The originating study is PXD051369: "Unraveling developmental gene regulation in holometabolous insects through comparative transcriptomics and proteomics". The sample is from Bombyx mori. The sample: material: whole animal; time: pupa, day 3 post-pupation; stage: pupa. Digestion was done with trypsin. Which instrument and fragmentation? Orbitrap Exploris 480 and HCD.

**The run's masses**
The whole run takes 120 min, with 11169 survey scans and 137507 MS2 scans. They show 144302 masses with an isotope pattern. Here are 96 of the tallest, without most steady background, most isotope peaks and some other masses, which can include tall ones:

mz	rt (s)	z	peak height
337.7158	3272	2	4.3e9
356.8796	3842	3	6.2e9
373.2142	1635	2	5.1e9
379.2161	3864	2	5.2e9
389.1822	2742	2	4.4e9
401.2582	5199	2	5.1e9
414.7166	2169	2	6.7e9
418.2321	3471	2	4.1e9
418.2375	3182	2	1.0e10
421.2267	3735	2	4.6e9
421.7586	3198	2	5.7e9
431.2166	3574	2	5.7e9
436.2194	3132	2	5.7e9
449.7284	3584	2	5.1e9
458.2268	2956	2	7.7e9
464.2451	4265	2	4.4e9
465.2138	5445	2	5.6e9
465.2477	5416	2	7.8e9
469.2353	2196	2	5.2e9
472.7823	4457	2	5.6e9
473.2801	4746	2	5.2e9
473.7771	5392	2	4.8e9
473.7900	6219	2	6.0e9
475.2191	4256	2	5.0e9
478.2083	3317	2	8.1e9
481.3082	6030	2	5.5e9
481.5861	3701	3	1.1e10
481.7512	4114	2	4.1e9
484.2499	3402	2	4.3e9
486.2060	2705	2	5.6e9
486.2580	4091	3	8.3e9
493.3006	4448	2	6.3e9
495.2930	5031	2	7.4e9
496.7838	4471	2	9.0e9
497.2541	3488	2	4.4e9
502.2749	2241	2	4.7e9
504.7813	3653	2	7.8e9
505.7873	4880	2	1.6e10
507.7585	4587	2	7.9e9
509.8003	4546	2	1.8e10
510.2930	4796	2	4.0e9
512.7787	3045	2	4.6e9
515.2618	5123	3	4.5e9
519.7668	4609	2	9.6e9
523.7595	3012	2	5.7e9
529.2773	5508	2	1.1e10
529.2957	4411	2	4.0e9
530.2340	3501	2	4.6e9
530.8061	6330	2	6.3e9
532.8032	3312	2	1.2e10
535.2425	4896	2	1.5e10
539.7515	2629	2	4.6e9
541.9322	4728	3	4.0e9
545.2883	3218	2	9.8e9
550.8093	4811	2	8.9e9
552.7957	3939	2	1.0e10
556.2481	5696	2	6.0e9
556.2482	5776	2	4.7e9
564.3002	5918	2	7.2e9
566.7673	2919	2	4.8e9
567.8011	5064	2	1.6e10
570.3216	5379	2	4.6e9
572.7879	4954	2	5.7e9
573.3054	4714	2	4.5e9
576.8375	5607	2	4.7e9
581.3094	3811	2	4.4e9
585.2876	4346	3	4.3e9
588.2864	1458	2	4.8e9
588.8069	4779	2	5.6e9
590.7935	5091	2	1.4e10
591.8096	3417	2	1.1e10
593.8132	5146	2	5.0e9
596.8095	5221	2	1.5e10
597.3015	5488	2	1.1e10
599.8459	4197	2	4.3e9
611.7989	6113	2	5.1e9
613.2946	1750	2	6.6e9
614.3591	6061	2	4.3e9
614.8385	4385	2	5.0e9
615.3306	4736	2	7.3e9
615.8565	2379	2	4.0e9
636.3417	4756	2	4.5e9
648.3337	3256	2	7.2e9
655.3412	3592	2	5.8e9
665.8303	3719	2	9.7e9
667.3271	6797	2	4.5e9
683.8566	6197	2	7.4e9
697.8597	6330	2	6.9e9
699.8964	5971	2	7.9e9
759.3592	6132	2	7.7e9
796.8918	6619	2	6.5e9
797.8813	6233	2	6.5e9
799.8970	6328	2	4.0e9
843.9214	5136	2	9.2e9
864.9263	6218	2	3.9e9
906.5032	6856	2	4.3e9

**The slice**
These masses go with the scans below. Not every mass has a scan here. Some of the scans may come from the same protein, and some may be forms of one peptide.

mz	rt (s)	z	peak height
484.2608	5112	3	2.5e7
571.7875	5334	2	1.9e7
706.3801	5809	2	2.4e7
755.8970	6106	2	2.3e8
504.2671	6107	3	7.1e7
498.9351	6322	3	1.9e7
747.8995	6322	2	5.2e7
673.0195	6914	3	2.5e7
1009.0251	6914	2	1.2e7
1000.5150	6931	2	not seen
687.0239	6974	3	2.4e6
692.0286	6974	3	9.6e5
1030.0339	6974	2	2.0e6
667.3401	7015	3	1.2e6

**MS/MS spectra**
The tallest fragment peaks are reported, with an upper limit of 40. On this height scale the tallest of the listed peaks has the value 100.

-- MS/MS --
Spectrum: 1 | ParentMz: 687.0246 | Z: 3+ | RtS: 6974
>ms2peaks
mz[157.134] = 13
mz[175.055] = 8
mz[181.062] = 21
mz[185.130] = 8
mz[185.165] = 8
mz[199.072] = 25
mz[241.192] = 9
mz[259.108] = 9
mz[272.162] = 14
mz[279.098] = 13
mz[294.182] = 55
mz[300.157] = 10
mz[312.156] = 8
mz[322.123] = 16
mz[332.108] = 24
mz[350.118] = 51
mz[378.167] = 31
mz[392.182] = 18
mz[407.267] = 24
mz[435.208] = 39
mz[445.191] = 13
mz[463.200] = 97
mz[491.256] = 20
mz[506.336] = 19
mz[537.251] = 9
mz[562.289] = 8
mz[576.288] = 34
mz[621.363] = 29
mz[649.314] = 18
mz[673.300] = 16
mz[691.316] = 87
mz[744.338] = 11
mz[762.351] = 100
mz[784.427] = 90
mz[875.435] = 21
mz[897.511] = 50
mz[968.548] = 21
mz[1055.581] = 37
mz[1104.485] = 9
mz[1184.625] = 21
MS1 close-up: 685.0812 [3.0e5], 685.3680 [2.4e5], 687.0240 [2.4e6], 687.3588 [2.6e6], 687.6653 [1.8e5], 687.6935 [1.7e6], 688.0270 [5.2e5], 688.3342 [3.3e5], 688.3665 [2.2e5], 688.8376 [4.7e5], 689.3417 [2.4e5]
Ion assignments:
  157.134 AI-28 internal
  175.055 a(1)
  185.130 AI internal
  272.162 SAI internal
  279.098 YD internal
  294.182 y(2)
  300.157 LDA internal
  322.123 a(2)
  332.108 b(2)-18
  350.118 b(2)
  378.167 YDV internal
  392.182 IYD internal
  407.267 y(3)
  435.208 a(3)
  445.191 b(3)-18
  463.200 b(3)
  506.336 y(4)
  576.288 b(4)
  621.363 y(5)
  673.300 b(5)-18
  691.316 b(5)
  744.338 b(6)-18
  762.351 b(6)
  784.427 y(6)
  875.435 b(7)
  897.511 y(7)
  968.548 y(8)
  1055.581 y(9)
  1184.625 y(10)
Peptide: (+42.01)-C(+57.02)FLLDAIESAIYDVIFK
Estimated probability: 0.90
Next best: n/a
From: Apolipophorins (A0A8R2AHC4)

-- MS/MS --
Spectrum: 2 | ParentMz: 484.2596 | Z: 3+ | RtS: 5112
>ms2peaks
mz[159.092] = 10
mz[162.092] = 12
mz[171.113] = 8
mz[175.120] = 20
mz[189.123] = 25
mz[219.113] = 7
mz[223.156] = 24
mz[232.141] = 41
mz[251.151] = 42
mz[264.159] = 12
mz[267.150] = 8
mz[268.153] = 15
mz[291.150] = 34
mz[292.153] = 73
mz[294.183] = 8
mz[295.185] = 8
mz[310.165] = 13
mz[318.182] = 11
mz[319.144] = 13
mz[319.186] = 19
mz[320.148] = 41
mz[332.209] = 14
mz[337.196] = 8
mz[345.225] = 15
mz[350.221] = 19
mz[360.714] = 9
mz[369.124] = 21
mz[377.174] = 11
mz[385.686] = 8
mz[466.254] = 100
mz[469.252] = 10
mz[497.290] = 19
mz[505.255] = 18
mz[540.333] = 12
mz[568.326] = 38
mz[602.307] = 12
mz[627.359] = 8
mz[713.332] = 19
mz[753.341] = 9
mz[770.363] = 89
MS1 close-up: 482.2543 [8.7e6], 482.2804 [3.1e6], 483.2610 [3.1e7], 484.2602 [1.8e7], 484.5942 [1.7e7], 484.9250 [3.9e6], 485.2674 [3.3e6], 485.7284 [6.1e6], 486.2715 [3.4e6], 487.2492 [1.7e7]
Ion assignments:
  171.113 IG internal
  175.120 y(1)
  219.113 FA internal
  223.156 a(2)
  232.141 y(2)
  251.151 b(2)
  318.182 VFA internal
  332.209 b(3)-18
  345.225 y(3)
  350.221 b(3)
  360.714 b(7)-18^2
  369.124 E(-18.01)PC(+57.02) internal
  377.174 y(7)-17^2
  385.686 y(7)^2
  497.290 b(4)
  505.255 y(4)
  540.333 a(5)
  568.326 b(5)
  602.307 y(5)
  753.341 y(7)-17
  770.363 y(7)
Peptide: HLVFAIGE(-18.01)PC(+57.02)IGR
Estimated probability: 0.85
Next best: n/a
From: Apolipophorins (A0A8R2AHC4)

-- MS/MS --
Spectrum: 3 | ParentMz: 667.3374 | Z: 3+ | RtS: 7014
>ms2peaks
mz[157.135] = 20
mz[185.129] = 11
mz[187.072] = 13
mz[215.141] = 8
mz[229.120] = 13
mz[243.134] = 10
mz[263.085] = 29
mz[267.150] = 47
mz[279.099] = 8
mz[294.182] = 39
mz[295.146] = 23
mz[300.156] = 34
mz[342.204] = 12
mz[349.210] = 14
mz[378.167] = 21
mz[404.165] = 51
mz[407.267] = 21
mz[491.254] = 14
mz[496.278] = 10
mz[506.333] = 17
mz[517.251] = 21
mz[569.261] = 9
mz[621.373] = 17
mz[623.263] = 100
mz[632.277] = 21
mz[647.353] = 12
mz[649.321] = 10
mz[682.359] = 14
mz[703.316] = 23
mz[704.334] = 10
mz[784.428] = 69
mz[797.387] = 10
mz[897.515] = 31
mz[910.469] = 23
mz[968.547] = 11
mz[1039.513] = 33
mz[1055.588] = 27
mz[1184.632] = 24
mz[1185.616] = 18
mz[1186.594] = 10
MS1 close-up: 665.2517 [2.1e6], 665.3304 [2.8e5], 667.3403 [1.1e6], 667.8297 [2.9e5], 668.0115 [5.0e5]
Ion assignments:
  157.135 AI-28 internal
  185.129 AI internal
  187.072 DA internal
  215.141 IE-28 internal
  229.120 LD internal
  243.134 IE internal
  263.085 a(2)
  279.099 YD internal
  294.182 y(2)
  300.156 LDA internal
  342.204 LLD internal
  378.167 YDV internal
  404.165 b(3)
  407.267 y(3)
  491.254 IYDV internal
  506.333 y(4)
  517.251 b(4)
  632.277 b(5)
  703.316 b(6)
  784.428 y(6)
  897.515 y(7)
  968.547 y(8)
  1055.588 y(9)
  1184.632 y(10)
Peptide: C(+39.99)FLLDAIESAIYDVIFK
Estimated probability: 0.40
Next best: n/a
From: Apolipophorins (A0A8R2AHC4), if the peptide is right

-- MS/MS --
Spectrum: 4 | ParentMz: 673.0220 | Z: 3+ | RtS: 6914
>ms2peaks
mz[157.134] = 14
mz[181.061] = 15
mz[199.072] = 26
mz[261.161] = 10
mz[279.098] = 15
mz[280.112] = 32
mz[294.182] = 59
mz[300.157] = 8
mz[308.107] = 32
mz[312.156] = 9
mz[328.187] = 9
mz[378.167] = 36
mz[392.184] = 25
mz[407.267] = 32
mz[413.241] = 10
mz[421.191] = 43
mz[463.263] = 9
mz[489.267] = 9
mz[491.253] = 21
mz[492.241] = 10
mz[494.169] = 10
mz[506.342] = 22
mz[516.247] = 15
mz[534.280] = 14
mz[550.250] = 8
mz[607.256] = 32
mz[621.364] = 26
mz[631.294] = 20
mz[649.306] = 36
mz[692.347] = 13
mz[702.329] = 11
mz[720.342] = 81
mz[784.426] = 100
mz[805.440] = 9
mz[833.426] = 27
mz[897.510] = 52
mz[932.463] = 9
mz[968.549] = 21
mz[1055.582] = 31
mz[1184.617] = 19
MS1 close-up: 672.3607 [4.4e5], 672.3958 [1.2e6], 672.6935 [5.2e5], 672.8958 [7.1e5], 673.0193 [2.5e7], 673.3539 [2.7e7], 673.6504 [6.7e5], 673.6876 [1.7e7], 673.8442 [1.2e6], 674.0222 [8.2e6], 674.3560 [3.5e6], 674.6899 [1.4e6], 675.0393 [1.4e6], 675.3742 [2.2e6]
Against scan 1, this peptide measures about 42.01 Da lighter. The peaks in common include scan 1's y(2), y(3), y(5), y(6), y(7), y(8), y(9) and y(10). Shifted by that mass: scan 1's b(2) to 308.107, b(3) to 421.191, b(4) to 534.280, b(5) to 649.306, b(6) to 720.342.
Ion assignments:
  261.161 FL internal
  279.098 YD internal
  280.112 a(2)
  294.182 y(2)
  300.157 LDA internal
  308.107 b(2)
  328.187 DVI internal
  378.167 YDV internal
  392.184 IYD internal
  407.267 y(3)
  413.241 LLDA internal
  421.191 b(3)
  491.253 IYDV internal
  534.280 b(4)
  621.364 y(5)
  631.294 b(5)-18
  649.306 b(5)
  692.347 a(6)
  702.329 b(6)-18
  720.342 b(6)
  784.426 y(6)
  833.426 b(7)
  897.510 y(7)
  968.549 y(8)
  1055.582 y(9)
  1184.617 y(10)
Peptide: C(+57.02)FLLDAIESAIYDVIFK
Estimated probability: 0.90
Next best: n/a
From: Apolipophorins (A0A8R2AHC4)

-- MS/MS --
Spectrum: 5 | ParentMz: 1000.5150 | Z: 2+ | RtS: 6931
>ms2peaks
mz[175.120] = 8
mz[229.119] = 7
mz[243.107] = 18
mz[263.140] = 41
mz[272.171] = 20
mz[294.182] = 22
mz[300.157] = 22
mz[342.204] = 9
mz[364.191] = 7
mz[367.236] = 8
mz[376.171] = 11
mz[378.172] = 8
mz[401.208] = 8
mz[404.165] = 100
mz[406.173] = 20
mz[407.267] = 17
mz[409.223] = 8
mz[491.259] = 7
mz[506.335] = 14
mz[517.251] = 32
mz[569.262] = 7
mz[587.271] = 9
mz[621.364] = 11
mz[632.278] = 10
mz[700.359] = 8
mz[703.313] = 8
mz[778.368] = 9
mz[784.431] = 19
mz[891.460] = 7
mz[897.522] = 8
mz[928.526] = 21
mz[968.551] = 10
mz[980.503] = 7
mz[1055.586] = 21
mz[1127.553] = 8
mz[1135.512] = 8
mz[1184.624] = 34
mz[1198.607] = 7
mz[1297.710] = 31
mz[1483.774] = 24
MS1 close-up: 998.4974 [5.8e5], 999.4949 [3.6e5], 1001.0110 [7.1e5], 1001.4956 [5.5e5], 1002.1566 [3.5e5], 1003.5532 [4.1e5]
Compared with scan 4, the neutral mass is about 17.03 Da lighter. Shared peaks include that scan's y(2), y(3), y(5), y(6), y(8), y(9) and y(10). Moved by the same mass: scan 4's b(3) to 404.165, b(4) to 517.251, b(5) to 632.278, b(6) to 703.313.
Ion assignments:
  229.119 LD internal
  294.182 y(2)
  300.157 LDA internal
  342.204 LLD internal
  376.171 a(3)
  401.208 AIES internal
  404.165 b(3)
  407.267 y(3)
  506.335 y(4)
  517.251 b(4)
  621.364 y(5)
  632.278 b(5)
  703.313 b(6)
  784.431 y(6)
  968.551 y(8)
  1055.586 y(9)
  1184.624 y(10)
  1297.710 y(11)
  1483.774 y(13)
Peptide: C(+39.99)FLLDAIESAIYDVIFK
Estimated probability: 0.70
Next best: n/a
From: Apolipophorins (A0A8R2AHC4), if the peptide is right

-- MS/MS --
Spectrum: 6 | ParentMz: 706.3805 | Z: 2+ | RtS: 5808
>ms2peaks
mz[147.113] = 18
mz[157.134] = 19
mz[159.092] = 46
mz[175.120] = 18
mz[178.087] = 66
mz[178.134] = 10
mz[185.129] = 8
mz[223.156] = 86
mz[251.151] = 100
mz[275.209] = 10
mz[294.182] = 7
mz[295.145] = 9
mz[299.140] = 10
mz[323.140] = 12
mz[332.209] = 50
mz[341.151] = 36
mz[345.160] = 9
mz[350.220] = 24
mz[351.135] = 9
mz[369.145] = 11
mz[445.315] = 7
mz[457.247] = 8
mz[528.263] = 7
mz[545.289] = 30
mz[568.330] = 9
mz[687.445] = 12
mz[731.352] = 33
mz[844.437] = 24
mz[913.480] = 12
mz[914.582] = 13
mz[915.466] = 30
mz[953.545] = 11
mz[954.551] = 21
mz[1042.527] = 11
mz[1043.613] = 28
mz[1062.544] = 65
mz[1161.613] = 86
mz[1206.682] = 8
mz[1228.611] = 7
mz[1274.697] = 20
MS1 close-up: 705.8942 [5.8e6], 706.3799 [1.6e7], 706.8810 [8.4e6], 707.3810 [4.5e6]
Compared with scan 2, this peptide measures about 39.01 Da lighter. Shared peaks include that scan's b(2), b(3), b(5) and y(1). Shifted by that mass: that scan's y(7) to 731.352.
Ion assignments:
  157.134 AI-28 internal
  175.120 y(1)
  185.129 AI internal
  223.156 a(2)
  251.151 b(2)
  332.209 b(3)-18
  350.220 b(3)
  528.263 y(5)-17
  545.289 y(5)
  568.330 b(5)
  731.352 y(7)
  844.437 y(8)
  1062.544 y(10)
  1161.613 y(11)
  1274.697 y(12)
Peptide: HLVFAIGEPCIGR
Estimated probability: 0.99
Next best: n/a
From: Apolipophorins (A0A8R2AHC4)

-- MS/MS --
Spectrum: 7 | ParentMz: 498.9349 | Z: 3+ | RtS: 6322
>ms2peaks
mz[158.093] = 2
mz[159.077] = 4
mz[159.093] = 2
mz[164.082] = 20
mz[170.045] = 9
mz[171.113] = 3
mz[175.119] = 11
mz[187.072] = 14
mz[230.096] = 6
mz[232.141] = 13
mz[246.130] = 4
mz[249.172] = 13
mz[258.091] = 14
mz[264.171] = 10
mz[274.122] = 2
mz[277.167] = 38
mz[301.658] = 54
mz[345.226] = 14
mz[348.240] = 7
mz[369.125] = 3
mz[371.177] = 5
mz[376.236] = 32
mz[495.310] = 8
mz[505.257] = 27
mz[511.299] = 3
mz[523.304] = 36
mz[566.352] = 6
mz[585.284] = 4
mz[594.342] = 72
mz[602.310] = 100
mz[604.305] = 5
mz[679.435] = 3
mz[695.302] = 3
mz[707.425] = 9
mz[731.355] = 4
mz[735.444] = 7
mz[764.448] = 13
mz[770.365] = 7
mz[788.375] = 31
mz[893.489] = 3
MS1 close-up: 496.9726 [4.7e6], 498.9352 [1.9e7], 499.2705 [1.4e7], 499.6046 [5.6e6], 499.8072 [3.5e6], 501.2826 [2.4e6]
Compared with scan 2, the neutral mass is about 44.03 Da heavier. Shared peaks include that scan's y(1), y(2), y(3), y(4) and y(5).
Ion assignments:
  158.093 y(1)-17
  159.077 GE-28 internal
  164.082 b(1)
  171.113 IG internal
  175.119 y(1)
  187.072 GE internal
  230.096 PC(+57.02)-28 internal
  232.141 y(2)
  246.130 C(+57.02)I-28 internal
  249.172 a(2)
  258.091 PC(+57.02) internal
  274.122 C(+57.02)I internal
  277.167 b(2)
  301.658 y(5)^2
  345.226 y(3)
  348.240 a(3)
  371.177 PC(+57.02)I internal
  376.236 b(3)
  495.310 a(4)
  505.257 y(4)
  523.304 b(4)
  585.284 y(5)-17
  594.342 b(5)
  602.310 y(5)
  679.435 a(6)
  707.425 b(6)
  731.355 y(6)
  764.448 b(7)
  770.365 y(7)-18
  788.375 y(7)
  893.489 b(8)
Peptide: (+26.02)-HLVFAIGEPC(+57.02)IGR
Estimated probability: 0.90
Next best: n/a
From: Apolipophorins (A0A8R2AHC4)

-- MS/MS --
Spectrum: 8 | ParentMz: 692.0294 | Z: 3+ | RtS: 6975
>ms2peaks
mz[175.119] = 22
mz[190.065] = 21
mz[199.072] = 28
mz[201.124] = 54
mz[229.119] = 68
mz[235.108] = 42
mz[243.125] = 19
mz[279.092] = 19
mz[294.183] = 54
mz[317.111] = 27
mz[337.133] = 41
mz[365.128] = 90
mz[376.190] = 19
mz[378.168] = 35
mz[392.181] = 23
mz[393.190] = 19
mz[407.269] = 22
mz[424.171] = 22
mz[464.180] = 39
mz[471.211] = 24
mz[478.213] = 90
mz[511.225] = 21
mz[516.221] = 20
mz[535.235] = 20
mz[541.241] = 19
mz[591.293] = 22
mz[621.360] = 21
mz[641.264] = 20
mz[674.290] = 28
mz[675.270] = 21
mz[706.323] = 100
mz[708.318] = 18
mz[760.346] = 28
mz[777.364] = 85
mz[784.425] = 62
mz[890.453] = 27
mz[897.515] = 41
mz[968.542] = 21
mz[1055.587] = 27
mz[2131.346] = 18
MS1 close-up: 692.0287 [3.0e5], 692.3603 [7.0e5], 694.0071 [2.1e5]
Ion assignments:
  190.065 a(1)
  201.124 LD-28 internal
  229.119 LD internal
  294.183 y(2)
  337.133 a(2)
  365.128 b(2)
  378.168 YDV internal
  392.181 IYD internal
  407.269 y(3)
  478.213 b(3)
  591.293 b(4)
  621.360 y(5)
  706.323 b(5)
  777.364 b(6)
  784.425 y(6)
  890.453 b(7)
  897.515 y(7)
  968.542 y(8)
  1055.587 y(9)
Peptide: (+57.02)-C(+57.02)FLLDAIESAIYDVIFK
Estimated probability: 0.40
Next best: n/a
From: Apolipophorins (A0A8R2AHC4), if the peptide is right

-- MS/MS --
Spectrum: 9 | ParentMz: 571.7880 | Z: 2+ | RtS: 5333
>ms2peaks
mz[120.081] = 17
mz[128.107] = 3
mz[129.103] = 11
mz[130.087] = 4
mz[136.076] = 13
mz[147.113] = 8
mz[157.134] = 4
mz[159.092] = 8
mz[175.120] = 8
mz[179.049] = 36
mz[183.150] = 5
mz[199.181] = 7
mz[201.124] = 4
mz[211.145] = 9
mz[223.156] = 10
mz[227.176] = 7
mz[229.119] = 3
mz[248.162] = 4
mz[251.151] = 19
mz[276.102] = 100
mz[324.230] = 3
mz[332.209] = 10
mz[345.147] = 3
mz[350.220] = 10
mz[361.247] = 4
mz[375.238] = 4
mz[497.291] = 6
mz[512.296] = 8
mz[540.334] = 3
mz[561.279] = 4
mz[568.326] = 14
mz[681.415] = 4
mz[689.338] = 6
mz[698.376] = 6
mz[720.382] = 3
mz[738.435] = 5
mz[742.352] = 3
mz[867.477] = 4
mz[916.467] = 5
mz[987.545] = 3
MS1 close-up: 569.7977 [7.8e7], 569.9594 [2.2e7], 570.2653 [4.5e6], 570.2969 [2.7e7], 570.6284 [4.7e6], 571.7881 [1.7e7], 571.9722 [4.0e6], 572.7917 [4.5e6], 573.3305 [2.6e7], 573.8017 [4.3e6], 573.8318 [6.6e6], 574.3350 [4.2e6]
Against scan 6, this peptide measures about 269.18 Da lighter. Recurring here: scan 6's b(2), b(3) and b(5). Moved by the same mass: that scan's y(5) to 276.102 (y(2) here).
Ion assignments:
  120.081 Imm-F
  179.049 y(1)
  223.156 a(2)
  251.151 b(2)
  276.102 y(2)
  332.209 b(3)-18
  350.220 b(3)
  497.291 b(4)
  540.334 a(5)
  568.326 b(5)
  681.415 b(6)
  738.435 b(7)
  867.477 b(8)
Peptide: HLVFAIGEPC(+57.02)
Estimated probability: 0.99
Next best: n/a
From: Apolipophorins (A0A8R2AHC4)

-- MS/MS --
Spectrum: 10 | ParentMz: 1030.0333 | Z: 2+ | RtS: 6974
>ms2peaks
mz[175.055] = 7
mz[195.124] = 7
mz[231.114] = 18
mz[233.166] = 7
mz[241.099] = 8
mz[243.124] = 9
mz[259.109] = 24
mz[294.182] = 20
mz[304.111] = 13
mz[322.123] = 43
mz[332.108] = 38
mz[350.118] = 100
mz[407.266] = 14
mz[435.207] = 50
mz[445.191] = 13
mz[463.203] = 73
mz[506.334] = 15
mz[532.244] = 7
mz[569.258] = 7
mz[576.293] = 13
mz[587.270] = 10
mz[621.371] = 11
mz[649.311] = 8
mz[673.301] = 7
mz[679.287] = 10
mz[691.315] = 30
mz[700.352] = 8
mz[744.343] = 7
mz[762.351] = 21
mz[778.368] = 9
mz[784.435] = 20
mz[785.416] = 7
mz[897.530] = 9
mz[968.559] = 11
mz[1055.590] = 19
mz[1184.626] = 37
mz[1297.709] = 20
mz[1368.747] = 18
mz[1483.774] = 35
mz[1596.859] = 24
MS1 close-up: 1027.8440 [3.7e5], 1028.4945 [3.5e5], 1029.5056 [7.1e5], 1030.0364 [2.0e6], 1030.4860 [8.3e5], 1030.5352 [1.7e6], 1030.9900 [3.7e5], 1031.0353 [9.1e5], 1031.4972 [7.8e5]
The same neutral mass as scan 1, in a different charge state and at about the same time. Shared peaks include scan 1's b(6), y(2), y(3), y(4), y(6), y(8), y(9) and y(10).
Ion assignments:
  175.055 a(1)
  294.182 y(2)
  322.123 a(2)
  332.108 b(2)-18
  350.118 b(2)
  407.266 y(3)
  435.207 a(3)
  445.191 b(3)-18
  463.203 b(3)
  506.334 y(4)
  576.293 b(4)
  673.301 b(5)-18
  691.315 b(5)
  744.343 b(6)-18
  762.351 b(6)
  784.435 y(6)
  968.559 y(8)
  1055.590 y(9)
  1184.626 y(10)
  1297.709 y(11)
  1368.747 y(12)
  1483.774 y(13)
  1596.859 y(14)
Peptide: (+42.01)-C(+57.02)FLLDAIESAIYDVIFK
Estimated probability: 0.80
Next best: n/a
From: Apolipophorins (A0A8R2AHC4), if the peptide is right

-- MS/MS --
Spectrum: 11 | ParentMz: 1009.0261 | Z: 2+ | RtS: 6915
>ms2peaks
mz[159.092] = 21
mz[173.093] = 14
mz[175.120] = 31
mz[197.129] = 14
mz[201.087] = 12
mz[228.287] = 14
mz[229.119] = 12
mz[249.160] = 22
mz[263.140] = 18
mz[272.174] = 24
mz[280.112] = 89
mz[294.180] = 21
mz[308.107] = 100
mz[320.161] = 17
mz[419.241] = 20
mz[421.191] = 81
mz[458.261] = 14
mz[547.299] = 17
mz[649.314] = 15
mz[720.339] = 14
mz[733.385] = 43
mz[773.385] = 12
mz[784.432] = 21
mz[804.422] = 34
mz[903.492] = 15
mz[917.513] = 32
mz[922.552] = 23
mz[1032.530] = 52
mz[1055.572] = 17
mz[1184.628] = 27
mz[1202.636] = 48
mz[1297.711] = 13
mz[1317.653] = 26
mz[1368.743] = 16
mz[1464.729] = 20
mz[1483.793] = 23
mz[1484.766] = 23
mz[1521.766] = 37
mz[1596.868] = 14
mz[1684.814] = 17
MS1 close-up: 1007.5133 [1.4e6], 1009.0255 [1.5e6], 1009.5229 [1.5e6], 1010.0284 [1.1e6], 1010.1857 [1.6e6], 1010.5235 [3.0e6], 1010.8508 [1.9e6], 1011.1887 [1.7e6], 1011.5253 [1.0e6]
Same neutral mass as scan 4, in a different charge state and at about the same time. Shared peaks include that scan's b(2), b(3), b(5), b(6), y(2), y(6), y(9) and y(10).
Ion assignments:
  229.119 LD internal
  280.112 a(2)
  294.180 y(2)
  308.107 b(2)
  421.191 b(3)
  649.314 b(5)
  720.339 b(6)
  733.385 y(13)-18^2
  784.432 y(6)
  1055.572 y(9)
  1184.628 y(10)
  1297.711 y(11)
  1368.743 y(12)
  1483.793 y(13)
  1596.868 y(14)
Peptide: C(+57.02)FLLDAIESAIYDVIFK
Estimated probability: 0.99
Next best: n/a
From: Apolipophorins (A0A8R2AHC4)

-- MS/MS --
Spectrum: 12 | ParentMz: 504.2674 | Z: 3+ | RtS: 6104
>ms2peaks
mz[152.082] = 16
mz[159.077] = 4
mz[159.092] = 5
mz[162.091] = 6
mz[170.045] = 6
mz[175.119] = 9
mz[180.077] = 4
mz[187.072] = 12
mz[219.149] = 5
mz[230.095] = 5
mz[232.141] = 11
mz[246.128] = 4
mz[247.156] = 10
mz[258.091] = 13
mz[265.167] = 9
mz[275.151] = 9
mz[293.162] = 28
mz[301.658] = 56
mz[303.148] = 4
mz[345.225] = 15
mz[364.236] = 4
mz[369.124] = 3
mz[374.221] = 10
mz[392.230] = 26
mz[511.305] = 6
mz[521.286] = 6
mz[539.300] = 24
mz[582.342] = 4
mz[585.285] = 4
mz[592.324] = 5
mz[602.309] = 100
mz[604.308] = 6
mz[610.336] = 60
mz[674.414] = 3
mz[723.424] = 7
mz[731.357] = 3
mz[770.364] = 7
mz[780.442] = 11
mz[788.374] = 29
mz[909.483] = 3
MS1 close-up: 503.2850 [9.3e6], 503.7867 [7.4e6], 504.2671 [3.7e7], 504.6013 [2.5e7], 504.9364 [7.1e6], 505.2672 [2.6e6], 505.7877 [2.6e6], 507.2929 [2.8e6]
Compared with scan 7, this peptide measures about 16.00 Da heavier. The peaks in common include that scan's y(1), y(2), y(3), y(5), y(5)^2, y(6) and y(7). Shifted by that mass: that scan's b(1) to 180.077, b(2) to 293.162, b(3) to 392.230, b(4) to 539.300, b(5) to 610.336.
Ion assignments:
  152.082 a(1)
  159.077 GE-28 internal
  175.119 y(1)
  180.077 b(1)
  187.072 GE internal
  230.095 PC(+57.02)-28 internal
  232.141 y(2)
  258.091 PC(+57.02) internal
  265.167 a(2)
  275.151 b(2)-18
  293.162 b(2)
  301.658 y(5)^2
  345.225 y(3)
  364.236 a(3)
  374.221 b(3)-18
  392.230 b(3)
  511.305 a(4)
  521.286 b(4)-18
  539.300 b(4)
  582.342 a(5)
  585.285 y(5)-17
  592.324 b(5)-18
  602.309 y(5)
  610.336 b(5)
  723.424 b(6)
  731.357 y(6)
  770.364 y(7)-18
  780.442 b(7)
  788.374 y(7)
  909.483 b(8)
Peptide: (+42.01)-HLVFAIGEPC(+57.02)IGR
Estimated probability: 0.90
Next best: n/a
From: Apolipophorins (A0A8R2AHC4)

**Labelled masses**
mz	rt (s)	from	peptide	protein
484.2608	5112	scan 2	HLVFAIGE(-18.01)PC(+57.02)IGR	Apolipophorins (A0A8R2AHC4)
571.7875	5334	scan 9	HLVFAIGEPC(+57.02)	Apolipophorins (A0A8R2AHC4)
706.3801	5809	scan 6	HLVFAIGEPCIGR	Apolipophorins (A0A8R2AHC4)
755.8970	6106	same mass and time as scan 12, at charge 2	(+42.01)-HLVFAIGEPC(+57.02)IGR	Apolipophorins (A0A8R2AHC4)
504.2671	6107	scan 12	(+42.01)-HLVFAIGEPC(+57.02)IGR	Apolipophorins (A0A8R2AHC4)
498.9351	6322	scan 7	(+26.02)-HLVFAIGEPC(+57.02)IGR	Apolipophorins (A0A8R2AHC4)
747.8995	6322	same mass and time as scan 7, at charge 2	(+26.02)-HLVFAIGEPC(+57.02)IGR	Apolipophorins (A0A8R2AHC4)
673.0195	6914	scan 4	C(+57.02)FLLDAIESAIYDVIFK	Apolipophorins (A0A8R2AHC4)
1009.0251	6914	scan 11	C(+57.02)FLLDAIESAIYDVIFK	Apolipophorins (A0A8R2AHC4)
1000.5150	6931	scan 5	C(+39.99)FLLDAIESAIYDVIFK (uncertain)	Apolipophorins (A0A8R2AHC4), if the peptide is right
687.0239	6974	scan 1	(+42.01)-C(+57.02)FLLDAIESAIYDVIFK	Apolipophorins (A0A8R2AHC4)
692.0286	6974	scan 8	(+57.02)-C(+57.02)FLLDAIESAIYDVIFK (only a guess)	Apolipophorins (A0A8R2AHC4), if the peptide is right
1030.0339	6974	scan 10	(+42.01)-C(+57.02)FLLDAIESAIYDVIFK (uncertain)	Apolipophorins (A0A8R2AHC4), if the peptide is right
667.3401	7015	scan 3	C(+39.99)FLLDAIESAIYDVIFK (only a guess)	Apolipophorins (A0A8R2AHC4), if the peptide is right

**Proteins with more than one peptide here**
- Scans 1, 2, 4, 6, 7, 9, 11 and 12: 3 peptides of Apolipophorins (A0A8R2AHC4). These scans cover residues 3152-3181 of its 3317 residues. Scans 3, 5, 8 and 10 may belong here too.